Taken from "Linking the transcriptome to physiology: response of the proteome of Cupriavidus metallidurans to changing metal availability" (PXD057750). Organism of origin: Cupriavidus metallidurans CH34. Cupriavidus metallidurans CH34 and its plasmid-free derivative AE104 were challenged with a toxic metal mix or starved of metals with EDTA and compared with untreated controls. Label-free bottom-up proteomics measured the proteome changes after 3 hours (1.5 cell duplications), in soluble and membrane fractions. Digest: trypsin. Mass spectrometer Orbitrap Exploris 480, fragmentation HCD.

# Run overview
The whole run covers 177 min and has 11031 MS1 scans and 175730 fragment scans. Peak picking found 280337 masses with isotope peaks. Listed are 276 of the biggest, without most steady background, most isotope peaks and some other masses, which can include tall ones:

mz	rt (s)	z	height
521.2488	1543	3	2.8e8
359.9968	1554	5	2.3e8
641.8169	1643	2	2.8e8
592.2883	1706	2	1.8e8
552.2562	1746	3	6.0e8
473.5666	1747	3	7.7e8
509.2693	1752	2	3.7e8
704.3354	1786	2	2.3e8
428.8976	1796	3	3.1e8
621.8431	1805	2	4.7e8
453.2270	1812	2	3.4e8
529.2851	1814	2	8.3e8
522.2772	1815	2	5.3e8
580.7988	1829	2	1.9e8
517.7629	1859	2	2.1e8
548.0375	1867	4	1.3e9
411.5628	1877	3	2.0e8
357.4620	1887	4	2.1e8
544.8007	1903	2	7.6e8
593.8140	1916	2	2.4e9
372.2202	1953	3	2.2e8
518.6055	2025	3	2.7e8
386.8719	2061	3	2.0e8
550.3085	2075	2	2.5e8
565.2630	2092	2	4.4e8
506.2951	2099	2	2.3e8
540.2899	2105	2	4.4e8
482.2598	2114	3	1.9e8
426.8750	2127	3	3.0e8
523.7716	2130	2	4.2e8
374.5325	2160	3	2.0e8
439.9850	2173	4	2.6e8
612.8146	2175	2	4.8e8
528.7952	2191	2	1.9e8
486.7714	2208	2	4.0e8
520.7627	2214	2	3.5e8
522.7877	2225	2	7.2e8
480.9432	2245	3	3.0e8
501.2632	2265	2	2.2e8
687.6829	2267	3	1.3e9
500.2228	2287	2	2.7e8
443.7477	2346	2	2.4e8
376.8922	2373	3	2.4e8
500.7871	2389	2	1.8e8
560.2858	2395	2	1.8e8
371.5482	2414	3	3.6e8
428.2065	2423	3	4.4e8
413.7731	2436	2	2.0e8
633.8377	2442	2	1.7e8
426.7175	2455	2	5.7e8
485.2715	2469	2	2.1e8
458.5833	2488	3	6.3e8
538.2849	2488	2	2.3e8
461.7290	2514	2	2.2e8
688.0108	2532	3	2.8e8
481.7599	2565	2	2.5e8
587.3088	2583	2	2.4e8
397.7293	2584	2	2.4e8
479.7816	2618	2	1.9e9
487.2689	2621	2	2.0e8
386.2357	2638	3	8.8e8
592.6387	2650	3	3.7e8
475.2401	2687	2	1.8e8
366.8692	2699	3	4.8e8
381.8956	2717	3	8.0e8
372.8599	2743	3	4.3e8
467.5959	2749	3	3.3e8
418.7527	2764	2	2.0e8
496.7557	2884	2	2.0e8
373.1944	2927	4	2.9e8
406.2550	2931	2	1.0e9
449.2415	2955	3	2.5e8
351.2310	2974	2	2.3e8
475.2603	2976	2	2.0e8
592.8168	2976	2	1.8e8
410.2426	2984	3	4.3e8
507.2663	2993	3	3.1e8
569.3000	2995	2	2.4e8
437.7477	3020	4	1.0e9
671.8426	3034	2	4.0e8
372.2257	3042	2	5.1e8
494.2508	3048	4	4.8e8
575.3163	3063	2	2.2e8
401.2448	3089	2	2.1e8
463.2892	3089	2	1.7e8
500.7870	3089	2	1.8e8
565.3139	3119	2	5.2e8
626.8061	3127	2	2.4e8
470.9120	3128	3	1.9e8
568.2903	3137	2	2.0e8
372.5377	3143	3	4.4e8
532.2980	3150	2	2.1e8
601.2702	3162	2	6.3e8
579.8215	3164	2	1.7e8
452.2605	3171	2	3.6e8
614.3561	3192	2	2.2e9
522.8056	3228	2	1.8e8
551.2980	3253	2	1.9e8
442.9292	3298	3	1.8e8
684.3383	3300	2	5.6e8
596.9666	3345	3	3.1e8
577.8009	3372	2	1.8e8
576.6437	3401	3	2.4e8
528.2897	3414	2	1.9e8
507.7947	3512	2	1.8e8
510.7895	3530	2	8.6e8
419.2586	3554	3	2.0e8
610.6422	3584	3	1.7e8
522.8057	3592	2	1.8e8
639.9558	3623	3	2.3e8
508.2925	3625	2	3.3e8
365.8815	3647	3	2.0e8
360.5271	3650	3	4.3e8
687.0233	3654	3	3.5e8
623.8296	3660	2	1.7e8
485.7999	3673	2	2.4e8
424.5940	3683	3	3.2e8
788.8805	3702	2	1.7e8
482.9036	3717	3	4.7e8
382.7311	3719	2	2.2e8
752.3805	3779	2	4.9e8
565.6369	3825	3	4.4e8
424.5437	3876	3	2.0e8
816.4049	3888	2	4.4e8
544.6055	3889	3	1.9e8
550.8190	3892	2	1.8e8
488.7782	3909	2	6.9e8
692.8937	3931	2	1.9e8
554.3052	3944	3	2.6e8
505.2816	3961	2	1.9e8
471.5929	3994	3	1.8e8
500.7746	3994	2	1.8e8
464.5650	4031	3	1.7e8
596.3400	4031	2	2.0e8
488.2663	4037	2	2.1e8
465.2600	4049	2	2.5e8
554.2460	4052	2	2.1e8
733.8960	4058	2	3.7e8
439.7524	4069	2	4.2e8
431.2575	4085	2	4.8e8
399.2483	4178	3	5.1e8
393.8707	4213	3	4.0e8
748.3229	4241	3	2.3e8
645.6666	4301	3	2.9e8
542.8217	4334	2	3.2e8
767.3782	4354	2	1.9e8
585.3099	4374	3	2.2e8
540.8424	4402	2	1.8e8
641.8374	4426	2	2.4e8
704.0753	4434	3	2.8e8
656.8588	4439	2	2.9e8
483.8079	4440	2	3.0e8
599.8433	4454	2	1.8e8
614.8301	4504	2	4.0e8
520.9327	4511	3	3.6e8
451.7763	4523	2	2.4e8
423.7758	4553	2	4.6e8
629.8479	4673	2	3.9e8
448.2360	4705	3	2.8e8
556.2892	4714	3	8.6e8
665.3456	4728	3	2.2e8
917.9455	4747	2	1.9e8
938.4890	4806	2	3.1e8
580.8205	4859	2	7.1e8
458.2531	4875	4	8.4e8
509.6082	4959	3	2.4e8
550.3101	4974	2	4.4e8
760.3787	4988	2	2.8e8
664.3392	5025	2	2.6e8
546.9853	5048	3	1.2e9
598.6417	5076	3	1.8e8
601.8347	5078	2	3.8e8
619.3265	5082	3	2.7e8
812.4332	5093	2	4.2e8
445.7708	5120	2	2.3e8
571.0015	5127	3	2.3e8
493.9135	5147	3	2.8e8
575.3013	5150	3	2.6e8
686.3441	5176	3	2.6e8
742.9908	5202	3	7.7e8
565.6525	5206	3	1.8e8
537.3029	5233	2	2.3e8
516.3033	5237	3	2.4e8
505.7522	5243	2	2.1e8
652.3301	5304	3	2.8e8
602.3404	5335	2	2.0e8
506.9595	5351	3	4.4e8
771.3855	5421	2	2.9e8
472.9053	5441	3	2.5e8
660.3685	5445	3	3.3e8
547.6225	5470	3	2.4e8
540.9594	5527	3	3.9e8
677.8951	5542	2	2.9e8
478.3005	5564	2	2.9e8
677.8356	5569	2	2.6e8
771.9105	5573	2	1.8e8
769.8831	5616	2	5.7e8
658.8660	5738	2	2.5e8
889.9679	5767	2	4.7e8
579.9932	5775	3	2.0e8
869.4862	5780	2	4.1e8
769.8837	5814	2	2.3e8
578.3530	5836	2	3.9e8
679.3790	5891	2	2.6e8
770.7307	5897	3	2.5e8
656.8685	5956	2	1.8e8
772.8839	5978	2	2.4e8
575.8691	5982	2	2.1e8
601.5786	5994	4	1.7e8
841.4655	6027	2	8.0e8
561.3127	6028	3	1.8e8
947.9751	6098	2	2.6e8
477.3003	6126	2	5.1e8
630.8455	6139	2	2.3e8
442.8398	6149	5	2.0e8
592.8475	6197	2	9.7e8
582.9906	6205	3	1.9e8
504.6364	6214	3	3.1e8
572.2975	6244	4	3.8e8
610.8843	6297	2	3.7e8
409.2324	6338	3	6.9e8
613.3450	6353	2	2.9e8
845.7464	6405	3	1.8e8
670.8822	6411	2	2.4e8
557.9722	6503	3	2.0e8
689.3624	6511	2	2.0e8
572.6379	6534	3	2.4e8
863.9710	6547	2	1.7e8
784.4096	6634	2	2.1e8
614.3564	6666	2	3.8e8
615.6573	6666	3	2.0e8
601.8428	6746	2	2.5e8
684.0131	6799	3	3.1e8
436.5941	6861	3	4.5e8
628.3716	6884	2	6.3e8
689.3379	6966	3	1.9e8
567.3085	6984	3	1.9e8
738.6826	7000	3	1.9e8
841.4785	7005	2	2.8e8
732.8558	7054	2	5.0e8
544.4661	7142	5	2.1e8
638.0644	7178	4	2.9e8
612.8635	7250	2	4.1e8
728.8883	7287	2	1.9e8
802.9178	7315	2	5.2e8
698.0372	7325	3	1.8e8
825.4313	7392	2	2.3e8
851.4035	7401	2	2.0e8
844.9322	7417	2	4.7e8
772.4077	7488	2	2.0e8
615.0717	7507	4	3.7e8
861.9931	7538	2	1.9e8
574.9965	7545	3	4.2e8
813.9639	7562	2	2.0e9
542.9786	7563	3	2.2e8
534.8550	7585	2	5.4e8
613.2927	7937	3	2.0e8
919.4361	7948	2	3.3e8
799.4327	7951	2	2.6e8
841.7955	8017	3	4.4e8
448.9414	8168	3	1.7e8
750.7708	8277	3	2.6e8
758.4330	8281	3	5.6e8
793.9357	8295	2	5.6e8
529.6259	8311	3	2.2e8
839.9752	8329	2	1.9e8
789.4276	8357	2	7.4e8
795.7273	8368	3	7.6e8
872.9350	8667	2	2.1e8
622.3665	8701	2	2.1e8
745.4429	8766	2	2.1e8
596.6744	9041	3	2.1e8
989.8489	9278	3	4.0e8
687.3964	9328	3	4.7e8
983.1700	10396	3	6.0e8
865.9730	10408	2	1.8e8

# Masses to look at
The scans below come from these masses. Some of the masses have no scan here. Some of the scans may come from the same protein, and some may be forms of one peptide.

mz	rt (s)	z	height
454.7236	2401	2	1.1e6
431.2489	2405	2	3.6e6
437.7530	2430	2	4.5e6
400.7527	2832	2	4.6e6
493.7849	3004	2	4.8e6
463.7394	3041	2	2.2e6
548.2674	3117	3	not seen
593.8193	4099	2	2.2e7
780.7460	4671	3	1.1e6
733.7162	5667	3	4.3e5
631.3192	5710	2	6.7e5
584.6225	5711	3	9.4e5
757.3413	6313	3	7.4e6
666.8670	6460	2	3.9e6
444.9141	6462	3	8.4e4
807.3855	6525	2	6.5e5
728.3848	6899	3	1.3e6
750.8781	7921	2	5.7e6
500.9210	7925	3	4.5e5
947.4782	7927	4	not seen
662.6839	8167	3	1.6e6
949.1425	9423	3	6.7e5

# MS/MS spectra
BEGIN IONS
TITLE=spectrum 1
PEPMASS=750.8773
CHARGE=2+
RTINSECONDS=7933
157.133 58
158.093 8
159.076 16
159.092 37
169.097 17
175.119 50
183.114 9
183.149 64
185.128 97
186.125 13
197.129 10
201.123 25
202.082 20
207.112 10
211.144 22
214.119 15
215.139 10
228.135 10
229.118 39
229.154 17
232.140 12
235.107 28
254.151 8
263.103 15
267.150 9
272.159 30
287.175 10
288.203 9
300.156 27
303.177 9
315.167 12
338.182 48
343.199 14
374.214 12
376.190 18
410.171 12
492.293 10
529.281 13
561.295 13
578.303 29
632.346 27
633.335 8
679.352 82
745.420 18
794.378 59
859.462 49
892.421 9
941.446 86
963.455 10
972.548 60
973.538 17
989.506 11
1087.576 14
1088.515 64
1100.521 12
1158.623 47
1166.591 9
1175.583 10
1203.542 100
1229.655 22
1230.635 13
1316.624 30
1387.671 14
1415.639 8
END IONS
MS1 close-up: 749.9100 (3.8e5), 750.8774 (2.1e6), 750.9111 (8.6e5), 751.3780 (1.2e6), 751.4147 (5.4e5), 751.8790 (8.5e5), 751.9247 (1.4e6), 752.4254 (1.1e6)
Annotation: y11 1203.542 | b2 185.128 | y9 941.446 | y7 679.352 | y10 1088.515 | y8 794.378 | a2 157.133 | y1 175.119 | internal ID 229.118 | y12 1316.624 | y6 578.303 | internal DF-CO 235.107 | internal AID 300.156 | internal ID-CO 201.123 | internal DF 263.103 | y13 1387.671 | y2 232.140 | internal DFF 410.171 | y4 374.214 | y3 303.177 | y1-NH3 158.093
ID: IAIDFFDTGFAAGR (0.99)
Likely interfering peptide: TGLAWLNLASGELR, charge 2, m/z 750.91; its peaks: b2 159.076 | b3 272.159 | y2 288.203 | b4 343.199 | y5 561.295 | y7 745.420 | y8 859.462 | y9 972.548 | y10 1158.623 | y11 1229.655

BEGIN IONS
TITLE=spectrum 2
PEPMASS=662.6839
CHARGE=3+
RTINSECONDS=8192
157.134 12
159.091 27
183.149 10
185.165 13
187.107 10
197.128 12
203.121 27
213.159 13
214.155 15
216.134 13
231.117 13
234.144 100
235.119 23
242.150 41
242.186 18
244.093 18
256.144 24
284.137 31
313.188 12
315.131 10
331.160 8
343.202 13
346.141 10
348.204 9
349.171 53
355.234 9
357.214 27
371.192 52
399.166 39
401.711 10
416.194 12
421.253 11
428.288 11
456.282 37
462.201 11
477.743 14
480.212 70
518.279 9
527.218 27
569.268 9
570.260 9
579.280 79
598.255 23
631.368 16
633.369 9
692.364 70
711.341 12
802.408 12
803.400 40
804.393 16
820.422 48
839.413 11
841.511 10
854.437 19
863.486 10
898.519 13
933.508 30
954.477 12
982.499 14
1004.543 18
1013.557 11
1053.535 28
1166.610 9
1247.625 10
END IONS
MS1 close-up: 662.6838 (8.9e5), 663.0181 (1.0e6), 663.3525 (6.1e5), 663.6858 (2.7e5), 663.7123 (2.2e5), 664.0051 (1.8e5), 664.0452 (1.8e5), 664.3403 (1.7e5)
Annotation: y2 234.144 | y5 579.280 | y4 480.212 | y6 692.364 | y3 349.171 | y7 820.422 | internal LQ 242.150 | y7-NH3 803.400 | internal PWD 399.166 | b4 456.282 | internal PW 284.137 | y8 933.508 | b9 1053.535 | imm W 159.091 | b3 357.214 | internal PW-CO 256.144 | b7 854.437 | b2 242.186 | internal DQ 244.093 | y9 1004.543 | internal LQ-CO 214.155 | b8 982.499 | internal IV 213.159 | y2-H2O 216.134 | internal IV-CO 185.165 | internal QAL 313.188 | y7-H2O 802.408 | internal VP 197.128 | internal PWDQAL 711.341 | y4-H2O 462.201 | a4 428.288 | y11 1247.625 | y7-H2O²⁺ 401.711 | internal DQA 315.131 | internal VMD 346.141 | internal LQI 355.234 | b10 1166.610 | y3-H2O 331.160
ID: LKDVPWDQALQIVMDSK (0.99)
Likely interfering peptide: MVPHLITALNGPLLELEK, charge 3, m/z 663.38; its peaks: b2 231.117 | y4 518.279 | y5 631.368 | b8 863.486 | y8 898.519

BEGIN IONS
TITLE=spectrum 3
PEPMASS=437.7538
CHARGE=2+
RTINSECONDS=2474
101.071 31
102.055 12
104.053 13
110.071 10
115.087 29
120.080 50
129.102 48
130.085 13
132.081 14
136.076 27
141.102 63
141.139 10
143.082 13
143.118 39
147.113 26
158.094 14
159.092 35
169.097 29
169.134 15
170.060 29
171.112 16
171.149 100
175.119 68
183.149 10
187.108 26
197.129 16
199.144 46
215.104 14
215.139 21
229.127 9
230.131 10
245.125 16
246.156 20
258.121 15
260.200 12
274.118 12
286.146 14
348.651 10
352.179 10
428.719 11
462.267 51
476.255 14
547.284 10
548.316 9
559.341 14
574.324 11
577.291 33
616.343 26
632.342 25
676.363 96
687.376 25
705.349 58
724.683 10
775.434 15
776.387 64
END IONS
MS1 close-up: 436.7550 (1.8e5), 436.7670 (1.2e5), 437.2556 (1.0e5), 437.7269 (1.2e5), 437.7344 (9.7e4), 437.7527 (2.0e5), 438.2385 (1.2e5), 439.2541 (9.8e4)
Annotation: a2 171.149 | y6 676.363 | y1 175.119 | y4 462.267 | b2 199.144 | y5 577.291 | y2-NH3 245.125 | y7 775.434 | y1-NH3 158.094
ID: VVVDLSSR (0.99)

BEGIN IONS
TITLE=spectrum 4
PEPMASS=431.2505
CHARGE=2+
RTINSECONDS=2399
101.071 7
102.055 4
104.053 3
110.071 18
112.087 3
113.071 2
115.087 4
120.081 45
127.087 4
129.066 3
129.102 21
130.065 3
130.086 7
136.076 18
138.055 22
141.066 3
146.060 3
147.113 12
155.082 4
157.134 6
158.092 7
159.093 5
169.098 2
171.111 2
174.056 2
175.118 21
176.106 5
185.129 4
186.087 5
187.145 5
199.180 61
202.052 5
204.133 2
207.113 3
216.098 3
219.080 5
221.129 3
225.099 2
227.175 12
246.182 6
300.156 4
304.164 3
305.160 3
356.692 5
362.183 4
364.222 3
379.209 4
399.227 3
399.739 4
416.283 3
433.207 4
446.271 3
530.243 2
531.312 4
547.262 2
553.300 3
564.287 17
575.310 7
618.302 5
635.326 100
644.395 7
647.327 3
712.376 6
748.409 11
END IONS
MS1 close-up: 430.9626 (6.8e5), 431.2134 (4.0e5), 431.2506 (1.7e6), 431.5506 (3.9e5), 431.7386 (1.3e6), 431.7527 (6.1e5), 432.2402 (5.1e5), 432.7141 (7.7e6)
Annotation: y6 635.326 | a2 199.180 | imm F 120.081 | y1 175.118 | y5 564.287 | b2 227.175 | y7 748.409 | y1-NH3 158.092 | imm Q 101.071 | internal IA-CO 157.134 | internal GQ 186.087 | y6-NH3 618.302 | y3-NH3 362.183 | internal IA 185.129 | y3 379.209 | internal AG 129.066 | imm R-NH3 112.087 | y2-NH3 305.160 | y5-NH3 547.262
ID: LIAGQGFR (0.99)

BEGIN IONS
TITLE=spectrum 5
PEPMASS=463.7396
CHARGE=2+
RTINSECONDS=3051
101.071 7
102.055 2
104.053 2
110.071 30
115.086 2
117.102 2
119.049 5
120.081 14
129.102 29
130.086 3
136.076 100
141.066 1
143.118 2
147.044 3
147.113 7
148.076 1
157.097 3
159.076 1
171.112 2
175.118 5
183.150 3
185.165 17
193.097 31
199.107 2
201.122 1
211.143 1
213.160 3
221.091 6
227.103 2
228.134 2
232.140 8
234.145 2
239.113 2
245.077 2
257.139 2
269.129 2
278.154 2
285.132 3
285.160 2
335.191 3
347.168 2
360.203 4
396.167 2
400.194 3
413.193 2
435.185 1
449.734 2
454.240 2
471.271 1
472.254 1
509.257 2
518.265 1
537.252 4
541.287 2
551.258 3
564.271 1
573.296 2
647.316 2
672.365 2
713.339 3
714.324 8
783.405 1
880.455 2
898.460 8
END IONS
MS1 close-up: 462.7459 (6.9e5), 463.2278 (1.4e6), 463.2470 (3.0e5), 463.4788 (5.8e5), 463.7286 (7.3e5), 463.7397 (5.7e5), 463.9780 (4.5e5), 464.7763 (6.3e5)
Annotation: imm Y 136.076 | internal YG-CO 193.097 | a2 185.165 | imm F 120.081 | y2 232.140 | y6 714.324 | internal YG 221.091 | y1 175.118 | y5 551.258 | b2 213.160 | y3 347.168
ID: IVYGFN(deam)GR (0.55)

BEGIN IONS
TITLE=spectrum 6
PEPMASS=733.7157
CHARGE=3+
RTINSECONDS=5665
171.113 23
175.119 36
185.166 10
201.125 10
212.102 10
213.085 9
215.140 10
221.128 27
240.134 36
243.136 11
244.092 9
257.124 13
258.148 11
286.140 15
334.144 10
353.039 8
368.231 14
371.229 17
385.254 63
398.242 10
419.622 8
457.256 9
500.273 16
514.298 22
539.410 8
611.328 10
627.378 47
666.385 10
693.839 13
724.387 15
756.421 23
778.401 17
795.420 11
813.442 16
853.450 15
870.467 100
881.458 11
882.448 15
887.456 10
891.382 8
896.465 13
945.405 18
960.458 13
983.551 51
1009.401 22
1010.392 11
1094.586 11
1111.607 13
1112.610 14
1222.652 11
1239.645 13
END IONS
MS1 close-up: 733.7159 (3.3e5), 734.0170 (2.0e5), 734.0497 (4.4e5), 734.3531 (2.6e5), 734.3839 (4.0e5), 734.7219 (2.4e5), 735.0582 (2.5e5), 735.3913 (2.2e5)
Annotation: y7 870.467 | y3 385.254 | y8 983.551 | y5 627.378 | y1 175.119 | b2-H2O 240.134 | y6 756.421 | y4 514.298 | b3 371.229 | b4 500.273 | b7 813.442 | y7-NH3 853.450 | b6-H2O 724.387 | y3-NH3 368.231 | y9 isotope 1112.610 | b8-CH4SO 896.465 | b8 960.458 | internal QQ 257.124 | y10 1239.645 | y9 1111.607 | b2 258.148 | b7-H2O 795.420 | y9-NH3 1094.586 | y10-NH3 1222.652 | internal LE 243.136 | y10-H2O²⁺ 611.328 | internal LE-CO 215.140 | internal NE 244.092
ID: EKLELEAM(ox)QQINELEPIR (0.99)

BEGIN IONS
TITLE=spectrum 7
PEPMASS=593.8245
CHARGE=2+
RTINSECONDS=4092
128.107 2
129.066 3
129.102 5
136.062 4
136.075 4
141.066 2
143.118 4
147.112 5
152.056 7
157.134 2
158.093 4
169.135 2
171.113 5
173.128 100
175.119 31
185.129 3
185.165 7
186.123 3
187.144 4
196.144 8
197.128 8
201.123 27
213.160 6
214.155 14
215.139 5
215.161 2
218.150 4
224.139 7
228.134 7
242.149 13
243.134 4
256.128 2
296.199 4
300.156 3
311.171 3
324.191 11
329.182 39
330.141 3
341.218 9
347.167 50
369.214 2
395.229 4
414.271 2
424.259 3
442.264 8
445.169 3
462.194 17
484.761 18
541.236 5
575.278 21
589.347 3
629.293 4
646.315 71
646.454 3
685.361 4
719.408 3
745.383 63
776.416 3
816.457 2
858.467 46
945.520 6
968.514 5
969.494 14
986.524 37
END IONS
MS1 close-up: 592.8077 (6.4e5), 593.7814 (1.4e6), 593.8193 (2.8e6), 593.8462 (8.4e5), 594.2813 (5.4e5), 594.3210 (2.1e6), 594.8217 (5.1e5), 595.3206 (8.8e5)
Annotation: a2 173.128 | y6 646.315 | y7 745.383 | y3 347.167 | y8 858.467 | b3 329.182 | y9 986.524 | y1 175.119 | b2 201.123 | y5 575.278 | y9-H2O²⁺ 484.761 | y4 462.194 | y9-NH3 969.494 | internal QL-CO 214.155 | internal QL 242.149 | internal VQL 341.218 | b4 442.264 | internal LV-CO 185.165 | internal VQ 228.134 | internal LV 213.160 | y9-H2O 968.514 | internal VA 171.113 | y1-NH3 158.093 | internal VA-CO 143.118 | y6-NH3 629.293 | y3-NH3 330.141 | internal ALD 300.156 | y4-NH3 445.169 | internal AL 185.129 | b3-H2O 311.171 | b4-H2O 424.259 | a4 414.271 | internal AL-CO 157.134
ID: TVQLVALDGDR (0.99)

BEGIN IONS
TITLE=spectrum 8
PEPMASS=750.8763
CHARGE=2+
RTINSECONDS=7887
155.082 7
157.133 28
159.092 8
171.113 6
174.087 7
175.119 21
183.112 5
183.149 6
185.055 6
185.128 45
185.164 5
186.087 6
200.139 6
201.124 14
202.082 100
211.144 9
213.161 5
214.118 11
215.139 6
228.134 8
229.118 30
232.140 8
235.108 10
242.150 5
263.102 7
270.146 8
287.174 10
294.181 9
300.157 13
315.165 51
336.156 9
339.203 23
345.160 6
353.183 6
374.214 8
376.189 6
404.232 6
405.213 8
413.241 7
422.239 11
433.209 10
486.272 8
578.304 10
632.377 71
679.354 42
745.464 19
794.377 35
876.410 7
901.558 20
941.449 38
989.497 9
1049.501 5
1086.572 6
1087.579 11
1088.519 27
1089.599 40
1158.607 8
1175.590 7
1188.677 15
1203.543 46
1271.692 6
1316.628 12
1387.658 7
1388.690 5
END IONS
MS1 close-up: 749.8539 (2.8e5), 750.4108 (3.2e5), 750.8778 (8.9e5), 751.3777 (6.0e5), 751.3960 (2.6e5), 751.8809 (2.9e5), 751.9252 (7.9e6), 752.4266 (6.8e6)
Same precursor as scan 1. The peaks in common include that scan's y6, y7, y8, y9, y10, y11, y12 and y13.
Annotation: y11 1203.543 | b2 185.128 | y7 679.354 | y9 941.449 | y8 794.377 | a2 157.133 | y10 1088.519 | y1 175.119 | internal AID 300.157 | y12 1316.628 | y6 578.304 | y2 232.140 | y4 374.214 | b4 413.241 | y13 1387.658 | internal IDF 376.189
ID: IAIDFFDTGFAAGR (0.99)

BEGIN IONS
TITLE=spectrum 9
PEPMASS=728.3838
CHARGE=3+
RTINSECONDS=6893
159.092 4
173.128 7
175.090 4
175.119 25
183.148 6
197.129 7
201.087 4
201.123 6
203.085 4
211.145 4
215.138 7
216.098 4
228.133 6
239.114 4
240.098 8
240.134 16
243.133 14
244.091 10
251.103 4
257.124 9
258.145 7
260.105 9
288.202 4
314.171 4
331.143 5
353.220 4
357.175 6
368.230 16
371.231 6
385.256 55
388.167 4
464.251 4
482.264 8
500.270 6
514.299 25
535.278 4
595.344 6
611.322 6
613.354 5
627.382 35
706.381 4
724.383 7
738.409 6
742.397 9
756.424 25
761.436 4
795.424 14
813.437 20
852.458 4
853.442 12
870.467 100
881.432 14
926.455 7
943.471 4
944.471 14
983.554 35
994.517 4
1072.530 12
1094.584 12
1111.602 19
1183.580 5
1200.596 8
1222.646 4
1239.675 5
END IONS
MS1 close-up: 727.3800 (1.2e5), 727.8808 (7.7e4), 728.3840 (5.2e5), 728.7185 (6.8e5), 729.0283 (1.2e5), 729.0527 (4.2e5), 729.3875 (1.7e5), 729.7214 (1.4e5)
Relative to scan 6, this peptide measures about 16.00 Da lighter. The peaks in common include scan 6's y1, y3, y4, y5, y6, y7, y8 and y9. Moved by the same mass: that scan's b8 to 944.471.
Annotation: y7 870.467 | y3 385.256 | y8 983.554 | y5 627.382 | y6 756.424 | y4 514.299 | y1 175.119 | b7 813.437 | y9 1111.602 | y3-NH3 368.230 | b2-H2O 240.134 | b8 944.471 | b7-H2O 795.424 | internal LE 243.133 | b9 1072.530 | y7-NH3 853.442 | y9-NH3 1094.584 | internal NE 244.091 | internal MQ 260.105 | b6 742.397 | internal QQ 257.124 | b4-H2O 482.264 | b10 1200.596 | internal LE-CO 215.138 | b2 258.145 | b6-H2O 724.383 | y6-H2O 738.409 | internal PI-CO 183.148 | b5-H2O 595.344 | b3 371.231 | internal INE 357.175 | internal IN 228.133 | b4 500.270 | y10 1239.675 | b5 613.354 | internal AMQ 331.143 | y2 288.202 | internal NE-CO 216.098 | internal PI 211.145 | internal AM 203.085 | b3-H2O 353.220 | y7-H2O 852.458 | internal EA 201.087 | internal MQQ 388.167 | internal AM-CO 175.090 | internal LEA 314.171 | y10-NH3 1222.646
ID: EKLELEAMQQINELEPIR (0.99)

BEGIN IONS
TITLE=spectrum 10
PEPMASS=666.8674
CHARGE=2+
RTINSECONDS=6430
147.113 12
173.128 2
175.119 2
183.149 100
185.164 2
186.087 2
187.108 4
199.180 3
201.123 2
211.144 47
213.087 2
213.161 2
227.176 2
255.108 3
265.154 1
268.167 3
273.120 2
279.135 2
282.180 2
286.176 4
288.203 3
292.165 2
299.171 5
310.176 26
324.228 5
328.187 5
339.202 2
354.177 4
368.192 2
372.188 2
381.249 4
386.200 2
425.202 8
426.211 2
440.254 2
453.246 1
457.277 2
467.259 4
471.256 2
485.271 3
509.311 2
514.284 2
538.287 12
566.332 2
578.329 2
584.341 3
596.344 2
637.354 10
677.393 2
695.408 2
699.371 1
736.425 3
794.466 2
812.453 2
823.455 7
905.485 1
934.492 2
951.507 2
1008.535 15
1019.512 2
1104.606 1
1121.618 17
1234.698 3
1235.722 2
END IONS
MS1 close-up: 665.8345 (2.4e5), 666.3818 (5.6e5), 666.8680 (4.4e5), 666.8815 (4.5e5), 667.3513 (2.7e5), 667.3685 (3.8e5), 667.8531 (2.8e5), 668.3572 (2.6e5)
Annotation: y2 288.203 | b2 201.123 | y3-NH3 386.200 | y1 175.119 | a2 173.128 | y7 905.485 | y7²⁺ 453.246
ID: LSLNFQNIDIR (0.90)

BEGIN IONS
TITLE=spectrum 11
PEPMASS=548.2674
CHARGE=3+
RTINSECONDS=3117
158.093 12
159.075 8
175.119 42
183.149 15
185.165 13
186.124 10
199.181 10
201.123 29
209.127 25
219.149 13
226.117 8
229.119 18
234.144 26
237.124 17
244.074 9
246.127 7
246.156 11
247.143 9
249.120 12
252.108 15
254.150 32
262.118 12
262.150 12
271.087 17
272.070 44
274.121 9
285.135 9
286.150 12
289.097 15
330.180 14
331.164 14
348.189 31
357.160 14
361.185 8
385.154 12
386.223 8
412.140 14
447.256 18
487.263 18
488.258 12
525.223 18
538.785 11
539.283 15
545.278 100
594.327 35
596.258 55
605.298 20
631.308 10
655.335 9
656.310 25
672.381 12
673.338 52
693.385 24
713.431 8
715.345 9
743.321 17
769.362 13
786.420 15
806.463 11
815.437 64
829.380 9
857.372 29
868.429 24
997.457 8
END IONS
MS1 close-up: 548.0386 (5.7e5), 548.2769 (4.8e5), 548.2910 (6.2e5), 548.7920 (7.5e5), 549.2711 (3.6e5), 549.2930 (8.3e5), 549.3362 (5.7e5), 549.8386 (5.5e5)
Annotation: y5 545.278 | b5 596.258 | y6 673.338 | y1 175.119 | b7 857.372 | y6-NH3 656.310 | b4 525.223 | b6 743.321 | b2 252.108 | y7 786.420 | b3 412.140 | y4 488.258 | y2-NH3 286.150 | y1-NH3 158.093 | a7 829.380
ID: HNC(cam)LAFNLQGGQQR (0.99)

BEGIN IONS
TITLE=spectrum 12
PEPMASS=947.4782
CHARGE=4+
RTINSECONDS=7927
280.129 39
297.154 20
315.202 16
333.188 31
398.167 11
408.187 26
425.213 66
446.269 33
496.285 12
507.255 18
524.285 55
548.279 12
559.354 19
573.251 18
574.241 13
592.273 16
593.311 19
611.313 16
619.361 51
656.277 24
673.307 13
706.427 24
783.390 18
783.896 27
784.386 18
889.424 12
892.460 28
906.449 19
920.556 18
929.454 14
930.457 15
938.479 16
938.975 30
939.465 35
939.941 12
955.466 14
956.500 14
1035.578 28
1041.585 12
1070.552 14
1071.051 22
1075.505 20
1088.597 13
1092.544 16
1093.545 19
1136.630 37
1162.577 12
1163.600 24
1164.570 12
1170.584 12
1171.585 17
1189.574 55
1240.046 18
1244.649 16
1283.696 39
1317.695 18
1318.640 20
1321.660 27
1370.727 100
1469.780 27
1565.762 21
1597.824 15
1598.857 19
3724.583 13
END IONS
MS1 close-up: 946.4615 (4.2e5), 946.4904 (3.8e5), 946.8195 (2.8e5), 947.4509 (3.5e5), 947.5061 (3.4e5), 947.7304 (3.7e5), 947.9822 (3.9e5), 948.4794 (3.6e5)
Annotation: y11 1189.574 | y17²⁺ 892.460 | b6-NH3 656.277 | y20²⁺ isotope 1071.051 | y10-NH3 1075.505 | y30-NH3²⁺ 1598.857 | y10 isotope 1093.545 | y12 1317.695 | y11-H2O 1171.585 | y10 1092.544 | y3 315.202 | y20²⁺ 1070.552 | y18²⁺ 956.500 | b6 673.307 | y8-NH3 889.424
ID: QMEANVLGEQTVFTVDLQGPLAQKPADFTTQNPAK (0.60)

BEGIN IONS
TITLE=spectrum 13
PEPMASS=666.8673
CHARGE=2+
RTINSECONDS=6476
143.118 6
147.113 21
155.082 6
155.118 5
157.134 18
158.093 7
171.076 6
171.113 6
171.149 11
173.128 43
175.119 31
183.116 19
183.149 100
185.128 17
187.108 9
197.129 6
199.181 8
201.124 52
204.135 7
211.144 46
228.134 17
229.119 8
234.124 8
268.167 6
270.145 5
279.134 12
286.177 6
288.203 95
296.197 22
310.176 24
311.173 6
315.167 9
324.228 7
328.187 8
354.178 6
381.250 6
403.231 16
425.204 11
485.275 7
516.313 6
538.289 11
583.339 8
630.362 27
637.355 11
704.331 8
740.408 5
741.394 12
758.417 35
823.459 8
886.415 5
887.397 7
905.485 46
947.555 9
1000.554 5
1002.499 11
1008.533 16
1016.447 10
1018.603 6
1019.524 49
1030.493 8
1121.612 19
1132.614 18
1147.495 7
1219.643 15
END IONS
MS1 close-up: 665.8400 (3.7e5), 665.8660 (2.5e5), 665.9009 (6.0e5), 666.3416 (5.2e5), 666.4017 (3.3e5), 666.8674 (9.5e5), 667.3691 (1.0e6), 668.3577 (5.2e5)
The same precursor as scan 10. The peaks in common include that scan's b2, y1, y2 and y7.
Annotation: y2 288.203 | b2 201.124 | y8 1019.524 | y7 905.485 | a2 173.128 | y6 758.417 | y1 175.119 | y5 630.362 | b3-H2O 296.197 | b2-H2O 183.116 | y9 1132.614 | internal LN 228.134 | y3 403.231 | y10 1219.643 | y6-NH3 741.394 | y8-NH3 1002.499 | internal SLN 315.167 | internal ID 229.119 | y1-NH3 158.093 | y4 516.313 | y6-H2O 740.408
ID: LSLNFQNIDIR (0.99)

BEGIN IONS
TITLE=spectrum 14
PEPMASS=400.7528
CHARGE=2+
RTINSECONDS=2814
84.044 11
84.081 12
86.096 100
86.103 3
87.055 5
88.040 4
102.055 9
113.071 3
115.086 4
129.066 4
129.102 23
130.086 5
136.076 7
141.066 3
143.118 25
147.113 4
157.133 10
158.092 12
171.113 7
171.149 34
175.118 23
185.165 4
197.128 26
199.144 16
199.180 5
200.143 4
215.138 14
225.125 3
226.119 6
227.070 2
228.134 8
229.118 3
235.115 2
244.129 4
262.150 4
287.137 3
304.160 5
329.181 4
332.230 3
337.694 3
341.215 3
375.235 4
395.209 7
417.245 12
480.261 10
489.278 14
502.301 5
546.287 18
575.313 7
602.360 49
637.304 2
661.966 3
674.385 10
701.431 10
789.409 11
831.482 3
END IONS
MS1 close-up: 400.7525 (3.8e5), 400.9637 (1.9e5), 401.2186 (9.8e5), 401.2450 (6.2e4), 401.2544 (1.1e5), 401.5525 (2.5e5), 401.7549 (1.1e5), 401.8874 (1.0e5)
Annotation: imm L/I 86.096 | y5 602.360 | a2 171.149 | y1 175.118 | b2 199.144 | y4 489.278 | y1-NH3 158.092 | y6 701.431 | internal LN 228.134 | imm N 87.055 | y3 375.235 | y2 262.150 | internal LNL 341.215
ID: VVLNLSR (0.99)
Likely interfering peptide: ELGLDKEIER, charge 3, m/z 401.22; its peaks: y2 304.160 | y3 417.245 | y4 546.287 | y5 674.385 | y6 789.409

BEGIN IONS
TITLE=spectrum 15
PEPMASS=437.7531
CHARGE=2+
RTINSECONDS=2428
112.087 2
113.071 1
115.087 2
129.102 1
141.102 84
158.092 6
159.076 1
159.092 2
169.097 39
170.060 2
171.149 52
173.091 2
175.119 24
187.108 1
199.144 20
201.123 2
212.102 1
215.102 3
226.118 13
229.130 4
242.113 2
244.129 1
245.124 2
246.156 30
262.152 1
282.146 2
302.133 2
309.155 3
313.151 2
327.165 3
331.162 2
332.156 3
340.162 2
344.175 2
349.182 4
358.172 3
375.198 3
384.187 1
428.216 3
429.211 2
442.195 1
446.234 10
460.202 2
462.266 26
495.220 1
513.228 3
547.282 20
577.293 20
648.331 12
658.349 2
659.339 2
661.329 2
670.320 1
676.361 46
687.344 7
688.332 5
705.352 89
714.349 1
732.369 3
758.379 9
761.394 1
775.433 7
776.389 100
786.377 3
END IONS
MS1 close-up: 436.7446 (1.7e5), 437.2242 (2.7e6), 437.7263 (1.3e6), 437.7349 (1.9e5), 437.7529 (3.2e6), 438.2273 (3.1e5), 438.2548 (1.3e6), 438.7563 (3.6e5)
The same precursor as scan 3. Shared peaks include that scan's b2, y1, y4, y5, y6 and y7.
Annotation: a2 171.149 | y6 676.361 | y4 462.266 | y1 175.119 | b2 199.144 | y5 577.293 | y7 775.433 | y1-NH3 158.092 | y3 349.182 | y3-NH3 332.156 | y2-NH3 245.124 | imm R-NH3 112.087 | y6-H2O 658.349 | y6-NH3 659.339 | y2 262.152
ID: VVVDLSSR (0.99)

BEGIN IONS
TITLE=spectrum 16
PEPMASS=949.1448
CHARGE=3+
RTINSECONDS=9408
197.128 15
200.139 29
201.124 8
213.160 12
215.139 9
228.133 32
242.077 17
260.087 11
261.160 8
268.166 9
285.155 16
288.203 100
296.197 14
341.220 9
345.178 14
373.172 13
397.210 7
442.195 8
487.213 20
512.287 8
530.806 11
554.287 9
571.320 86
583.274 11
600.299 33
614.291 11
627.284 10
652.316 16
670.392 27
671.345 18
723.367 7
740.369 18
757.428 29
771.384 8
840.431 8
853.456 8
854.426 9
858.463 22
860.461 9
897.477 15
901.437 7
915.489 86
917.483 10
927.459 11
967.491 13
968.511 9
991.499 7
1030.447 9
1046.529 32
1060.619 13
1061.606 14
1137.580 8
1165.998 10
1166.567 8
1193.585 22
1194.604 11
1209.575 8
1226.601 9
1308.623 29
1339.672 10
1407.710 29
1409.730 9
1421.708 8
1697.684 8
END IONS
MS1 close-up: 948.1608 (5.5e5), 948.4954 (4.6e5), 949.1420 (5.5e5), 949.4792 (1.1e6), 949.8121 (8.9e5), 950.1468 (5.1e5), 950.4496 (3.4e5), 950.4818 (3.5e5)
Annotation: y2 288.203 | y5 571.320 | y9 915.489 | b6 600.299 | y10 1046.529 | internal IN 228.133 | y13 1407.710 | internal IN-CO 200.139 | y12 1308.623 | y7 757.428 | y6 670.392 | y11 1193.585 | y8 858.463 | b5 487.213 | b7 671.345 | b3-H2O 242.077 | internal GIN 285.155 | y9-H2O 897.477 | internal VP 197.128 | a4 345.178 | b4 373.172 | internal LV 213.160 | b9 927.459 | b6-NH3 583.274 | b3 260.087 | b13 1339.672 | y5-NH3 554.287 | internal VPA 268.166 | internal INI 341.220 | b14-NH3 1421.708 | internal PADL 397.210
ID: DSGINIAQQGQNLVVDFMGTSVPADLR (0.99)

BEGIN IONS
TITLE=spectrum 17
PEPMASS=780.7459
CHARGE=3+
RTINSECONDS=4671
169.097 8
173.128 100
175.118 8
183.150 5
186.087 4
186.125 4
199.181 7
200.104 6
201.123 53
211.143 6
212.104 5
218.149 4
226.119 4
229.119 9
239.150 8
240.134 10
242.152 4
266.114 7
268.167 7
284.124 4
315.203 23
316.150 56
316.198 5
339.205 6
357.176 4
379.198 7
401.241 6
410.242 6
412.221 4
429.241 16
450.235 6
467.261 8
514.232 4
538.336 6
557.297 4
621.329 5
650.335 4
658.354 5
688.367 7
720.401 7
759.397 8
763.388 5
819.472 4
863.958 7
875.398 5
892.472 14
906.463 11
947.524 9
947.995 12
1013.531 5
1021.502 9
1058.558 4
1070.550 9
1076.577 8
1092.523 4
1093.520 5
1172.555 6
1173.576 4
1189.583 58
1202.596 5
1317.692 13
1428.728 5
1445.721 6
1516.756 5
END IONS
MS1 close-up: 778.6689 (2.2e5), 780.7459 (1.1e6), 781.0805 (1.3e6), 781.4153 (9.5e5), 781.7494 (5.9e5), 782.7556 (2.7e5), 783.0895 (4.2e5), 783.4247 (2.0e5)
Annotation: a2 173.128 | y11 1189.583 | b3 316.150 | b2 201.123 | y3 315.203 | b4 429.241 | b17²⁺ 892.472 | y12 1317.692 | b18-NH3²⁺ 947.995 | y8 906.463 | y9 1021.502 | y20²⁺ 1070.550 | internal DL 229.119 | y7 759.397 | internal PA 169.097 | y16²⁺ 863.958 | internal GPL 268.167 | y11-NH3 1172.555 | internal PLAQ 410.242 | internal PLAQK 538.336 | internal GPLA 339.205 | a4 401.241 | internal AQ 200.104 | y13 1445.721 | internal PL 211.143 | y6 658.354 | internal PL-CO 183.150 | y13-NH3 1428.728 | y14 1516.756 | b19²⁺ 1013.531 | internal NP 212.104 | y10 isotope 1093.520 | internal QG 186.087 | b5 557.297 | y4-NH3 412.221 | internal DLQ 357.176 | y12-H2O²⁺ 650.335 | y2 218.149 | y10 1092.523 | internal PAD 284.124
ID: TVDLQGPLAQKPADFTTQNPAK (0.99)

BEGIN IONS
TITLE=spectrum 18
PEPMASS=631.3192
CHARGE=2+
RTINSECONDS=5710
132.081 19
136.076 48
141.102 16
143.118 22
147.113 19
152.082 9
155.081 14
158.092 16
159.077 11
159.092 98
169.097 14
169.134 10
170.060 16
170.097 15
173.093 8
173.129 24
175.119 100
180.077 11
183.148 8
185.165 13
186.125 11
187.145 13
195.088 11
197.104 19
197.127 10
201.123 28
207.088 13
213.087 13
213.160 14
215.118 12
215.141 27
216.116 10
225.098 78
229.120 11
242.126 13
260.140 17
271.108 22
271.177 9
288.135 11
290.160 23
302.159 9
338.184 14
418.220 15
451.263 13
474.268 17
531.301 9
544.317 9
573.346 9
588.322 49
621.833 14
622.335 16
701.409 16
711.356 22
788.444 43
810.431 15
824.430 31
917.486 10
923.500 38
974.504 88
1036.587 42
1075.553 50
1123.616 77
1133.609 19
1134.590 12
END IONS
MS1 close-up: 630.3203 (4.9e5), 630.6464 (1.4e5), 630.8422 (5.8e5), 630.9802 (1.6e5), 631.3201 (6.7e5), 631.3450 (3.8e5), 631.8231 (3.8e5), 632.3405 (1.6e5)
Annotation: y1 175.119 | imm W 159.092 | y9 974.504 | y10 1075.553 | y5 588.322 | y7 788.444 | a2 260.140 | y6 701.409 | y1-NH3 158.092 | y3 418.220 | b2 288.135 | y8 917.486 | y4 531.301
ID: WTGESLGLGWR (0.99)

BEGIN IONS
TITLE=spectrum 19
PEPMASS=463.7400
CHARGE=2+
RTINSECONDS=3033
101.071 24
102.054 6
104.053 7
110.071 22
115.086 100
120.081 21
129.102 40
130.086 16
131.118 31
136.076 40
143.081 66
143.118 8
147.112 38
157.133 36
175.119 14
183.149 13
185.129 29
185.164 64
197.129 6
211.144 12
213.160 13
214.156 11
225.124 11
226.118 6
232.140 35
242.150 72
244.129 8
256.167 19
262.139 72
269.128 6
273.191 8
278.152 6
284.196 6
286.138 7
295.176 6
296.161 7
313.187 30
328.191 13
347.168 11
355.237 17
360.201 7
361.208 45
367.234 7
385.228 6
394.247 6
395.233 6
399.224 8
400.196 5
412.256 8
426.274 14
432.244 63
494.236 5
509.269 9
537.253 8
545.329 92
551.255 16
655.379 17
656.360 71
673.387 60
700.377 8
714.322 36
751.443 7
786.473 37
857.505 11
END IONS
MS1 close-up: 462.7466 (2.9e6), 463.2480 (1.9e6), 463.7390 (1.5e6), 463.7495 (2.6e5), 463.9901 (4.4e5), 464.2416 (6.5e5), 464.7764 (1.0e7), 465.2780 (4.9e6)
Annotation: a2 185.164 | imm Y 136.076 | y6 714.322 | y2 232.140 | imm F 120.081 | y5 551.255 | y1 175.119 | b2 213.160 | y3 347.168 | y4 494.236
ID: IVYGFN(deam)GR (0.95)

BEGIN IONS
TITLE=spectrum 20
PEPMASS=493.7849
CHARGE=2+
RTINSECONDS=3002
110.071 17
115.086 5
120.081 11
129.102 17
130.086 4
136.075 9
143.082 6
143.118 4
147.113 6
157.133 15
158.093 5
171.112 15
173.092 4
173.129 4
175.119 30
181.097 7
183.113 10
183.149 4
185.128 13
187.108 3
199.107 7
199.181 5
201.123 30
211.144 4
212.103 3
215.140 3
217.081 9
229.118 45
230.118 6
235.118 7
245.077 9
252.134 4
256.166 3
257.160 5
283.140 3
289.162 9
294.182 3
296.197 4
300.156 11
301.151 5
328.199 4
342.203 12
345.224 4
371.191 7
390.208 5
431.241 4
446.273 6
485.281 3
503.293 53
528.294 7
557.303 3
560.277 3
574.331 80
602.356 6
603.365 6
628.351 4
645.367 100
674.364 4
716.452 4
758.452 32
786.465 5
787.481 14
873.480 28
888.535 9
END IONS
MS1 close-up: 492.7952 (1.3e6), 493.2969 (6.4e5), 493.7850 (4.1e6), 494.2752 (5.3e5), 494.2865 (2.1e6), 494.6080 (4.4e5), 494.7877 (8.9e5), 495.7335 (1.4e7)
Annotation: y7 645.367 | y6 574.331 | y5 503.293 | b2 229.118 | y8 758.452 | a2 201.123 | y1 175.119 | y9 873.480 | internal IA-CO 157.133 | internal AV 171.112 | internal IA 185.128 | b3 342.203 | internal DIA 300.156 | internal DIAA 371.191 | y4 446.273 | internal AA 143.082 | internal AA-CO 115.086 | y2-NH3 257.160 | y1-NH3 158.093 | internal AAGT 301.151 | y3-NH3 328.199 | internal TA 173.092 | internal AV-CO 143.118 | y3 345.224 | y6-NH3 557.303 | internal IAA 256.166
ID: LDIAAGTAVR (0.99)

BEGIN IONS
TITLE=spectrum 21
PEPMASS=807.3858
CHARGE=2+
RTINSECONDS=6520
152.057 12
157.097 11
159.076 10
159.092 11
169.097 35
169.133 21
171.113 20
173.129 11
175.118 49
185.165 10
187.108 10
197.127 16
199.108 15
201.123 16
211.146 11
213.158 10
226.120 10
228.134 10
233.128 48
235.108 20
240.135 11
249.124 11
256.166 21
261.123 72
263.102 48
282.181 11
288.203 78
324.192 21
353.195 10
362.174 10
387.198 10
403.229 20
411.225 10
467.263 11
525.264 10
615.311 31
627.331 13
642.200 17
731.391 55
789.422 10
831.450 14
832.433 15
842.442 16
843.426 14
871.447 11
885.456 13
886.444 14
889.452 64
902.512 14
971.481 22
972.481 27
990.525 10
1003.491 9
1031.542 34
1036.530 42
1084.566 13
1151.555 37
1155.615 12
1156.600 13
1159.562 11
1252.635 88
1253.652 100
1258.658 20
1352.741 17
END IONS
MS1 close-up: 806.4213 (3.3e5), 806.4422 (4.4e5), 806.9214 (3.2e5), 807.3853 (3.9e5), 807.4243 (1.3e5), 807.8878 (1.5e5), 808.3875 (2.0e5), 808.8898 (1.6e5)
Annotation: y8 889.452 | y6 731.391 | y1 175.118 | b2 263.102 | y9 1036.530 | y10 1151.555 | a2 235.108 | y7 832.433 | y8-H2O 871.447 | b3 362.174
ID: FDVTDFGTPIQSMR (0.99)

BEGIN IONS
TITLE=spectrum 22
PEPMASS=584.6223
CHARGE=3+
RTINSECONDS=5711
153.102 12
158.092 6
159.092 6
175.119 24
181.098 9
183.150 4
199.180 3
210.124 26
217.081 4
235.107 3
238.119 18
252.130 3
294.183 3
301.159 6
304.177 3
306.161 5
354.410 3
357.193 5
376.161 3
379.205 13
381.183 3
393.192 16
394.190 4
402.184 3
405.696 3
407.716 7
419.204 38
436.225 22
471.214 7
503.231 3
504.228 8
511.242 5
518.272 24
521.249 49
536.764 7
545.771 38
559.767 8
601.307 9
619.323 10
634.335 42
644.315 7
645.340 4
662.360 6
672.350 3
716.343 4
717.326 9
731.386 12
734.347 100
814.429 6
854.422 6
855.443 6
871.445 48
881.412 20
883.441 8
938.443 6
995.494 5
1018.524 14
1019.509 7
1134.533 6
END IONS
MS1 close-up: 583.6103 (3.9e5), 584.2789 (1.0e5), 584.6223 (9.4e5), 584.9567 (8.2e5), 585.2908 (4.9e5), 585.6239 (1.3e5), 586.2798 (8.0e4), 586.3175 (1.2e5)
Annotation: b6 734.347 | y4 521.249 | y8 871.445 | y5 634.335 | b3 419.204 | y1 175.119 | b4 518.272 | y8²⁺ 436.225 | b7 881.412 | internal GT(-h2o)P 238.119 | y3 393.192 | y6 731.386 | internal T(-h2o)P-CO 153.102 | b5 619.323 | b5-H2O 601.307 | b6-NH3 717.326 | internal T(-h2o)P 181.098 | y4-NH3 504.228 | b10²⁺ 559.767 | y7²⁺ 407.716 | b8 938.443 | y1-NH3 158.092 | b5-H2O²⁺ 301.159 | y8-NH3 854.422 | y7 814.429 | b9²⁺ 511.242 | y6-H2O²⁺ 357.193 | y2 306.161 | b6-H2O 716.343 | internal TD 217.081 | y3-NH3 376.161 | b2 304.177 | internal T(-h2o)PI 294.183
ID: RFDVTDFGT(-h2o)PIQSMR (0.90)

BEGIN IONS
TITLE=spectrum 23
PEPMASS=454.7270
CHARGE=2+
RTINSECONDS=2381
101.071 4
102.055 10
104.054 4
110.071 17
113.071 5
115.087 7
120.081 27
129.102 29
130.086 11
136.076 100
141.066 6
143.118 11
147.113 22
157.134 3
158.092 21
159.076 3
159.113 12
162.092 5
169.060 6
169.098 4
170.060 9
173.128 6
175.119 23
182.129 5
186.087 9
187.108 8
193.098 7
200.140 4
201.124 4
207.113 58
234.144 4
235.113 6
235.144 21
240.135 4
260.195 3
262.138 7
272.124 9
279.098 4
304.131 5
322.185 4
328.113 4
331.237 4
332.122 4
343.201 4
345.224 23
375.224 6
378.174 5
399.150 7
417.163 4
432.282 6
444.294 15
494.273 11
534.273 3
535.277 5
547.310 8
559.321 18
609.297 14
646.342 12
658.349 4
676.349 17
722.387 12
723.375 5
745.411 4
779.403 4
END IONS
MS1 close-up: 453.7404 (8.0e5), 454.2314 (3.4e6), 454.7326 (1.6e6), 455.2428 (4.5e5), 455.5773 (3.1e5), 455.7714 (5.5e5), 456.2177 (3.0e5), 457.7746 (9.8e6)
Annotation: imm Y 136.076 | y3 345.224 | y1 175.119 | y1-NH3 158.092 | y5 559.321 | y4 444.294 | y6 722.387 | a1 102.055 | internal DVG 272.124 | b2-H2O 169.060 | b3-H2O 332.122 | y7 779.403 | a2 159.076
ID: EGYDVGIR (0.98)

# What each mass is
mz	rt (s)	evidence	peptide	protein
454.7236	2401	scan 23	EGYDVGIR	Transcriptional regulator, LysR-family (Q1LHQ8)
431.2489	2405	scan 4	LIAGQGFR	pilQ
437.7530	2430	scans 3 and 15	VVVDLSSR	pilQ
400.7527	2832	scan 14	VVLNLSR	pilQ
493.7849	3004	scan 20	LDIAAGTAVR	ureB
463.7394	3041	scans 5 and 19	IVYGFN(deam)GR	ureB
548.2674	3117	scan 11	HNC(cam)LAFNLQGGQQR	Transcriptional regulator, LysR-family (Q1LHQ8)
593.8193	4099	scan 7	TVQLVALDGDR	ureB
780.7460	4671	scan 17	TVDLQGPLAQKPADFTTQNPAK	pilQ
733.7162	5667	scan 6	EKLELEAM(ox)QQINELEPIR	pilQ
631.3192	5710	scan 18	WTGESLGLGWR	Transcriptional regulator, LysR-family (Q1LHQ8)
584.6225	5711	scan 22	RFDVTDFGT(-h2o)PIQSMR	pilQ
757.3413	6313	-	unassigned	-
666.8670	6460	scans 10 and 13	LSLNFQNIDIR	pilQ
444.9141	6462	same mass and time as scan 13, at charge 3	LSLNFQNIDIR	pilQ
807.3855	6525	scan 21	FDVTDFGTPIQSMR	pilQ
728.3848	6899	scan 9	EKLELEAMQQINELEPIR	pilQ
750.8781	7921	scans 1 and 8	IAIDFFDTGFAAGR	pilQ
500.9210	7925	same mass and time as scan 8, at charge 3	IAIDFFDTGFAAGR	pilQ
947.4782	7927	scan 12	QMEANVLGEQTVFTVDLQGPLAQKPADFTTQNPAK (uncertain)	pilQ, if the peptide is right
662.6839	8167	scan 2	LKDVPWDQALQIVMDSK	pilQ
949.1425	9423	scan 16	DSGINIAQQGQNLVVDFMGTSVPADLR	pilQ

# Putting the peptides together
- Scans 1, 2, 3, 4, 6, 8, 9, 10, 13, 14, 15, 16, 17, 21 and 22: 11 peptides of Pili assembly protein PilQ (pilQ, Q1LI86). These scans cover residues 47-82, 106-112, 176-210, 212-226, 269-276, 280-290, 318-334 and 357-374 of its 710 residues. Scan 12 may belong here too.
- Scans 7, 19 and 20: 3 peptides of Urease subunit beta (ureB, Q1LPT0). These scans cover residues 61-70 and 78-96 of its 101 residues. Scan 5 may belong here too.
- Scans 11, 18 and 23: 3 peptides of Transcriptional regulator, LysR-family (Rmet_3446, Q1LHQ8). These scans cover residues 165-172, 215-228 and 258-268 of its 331 residues.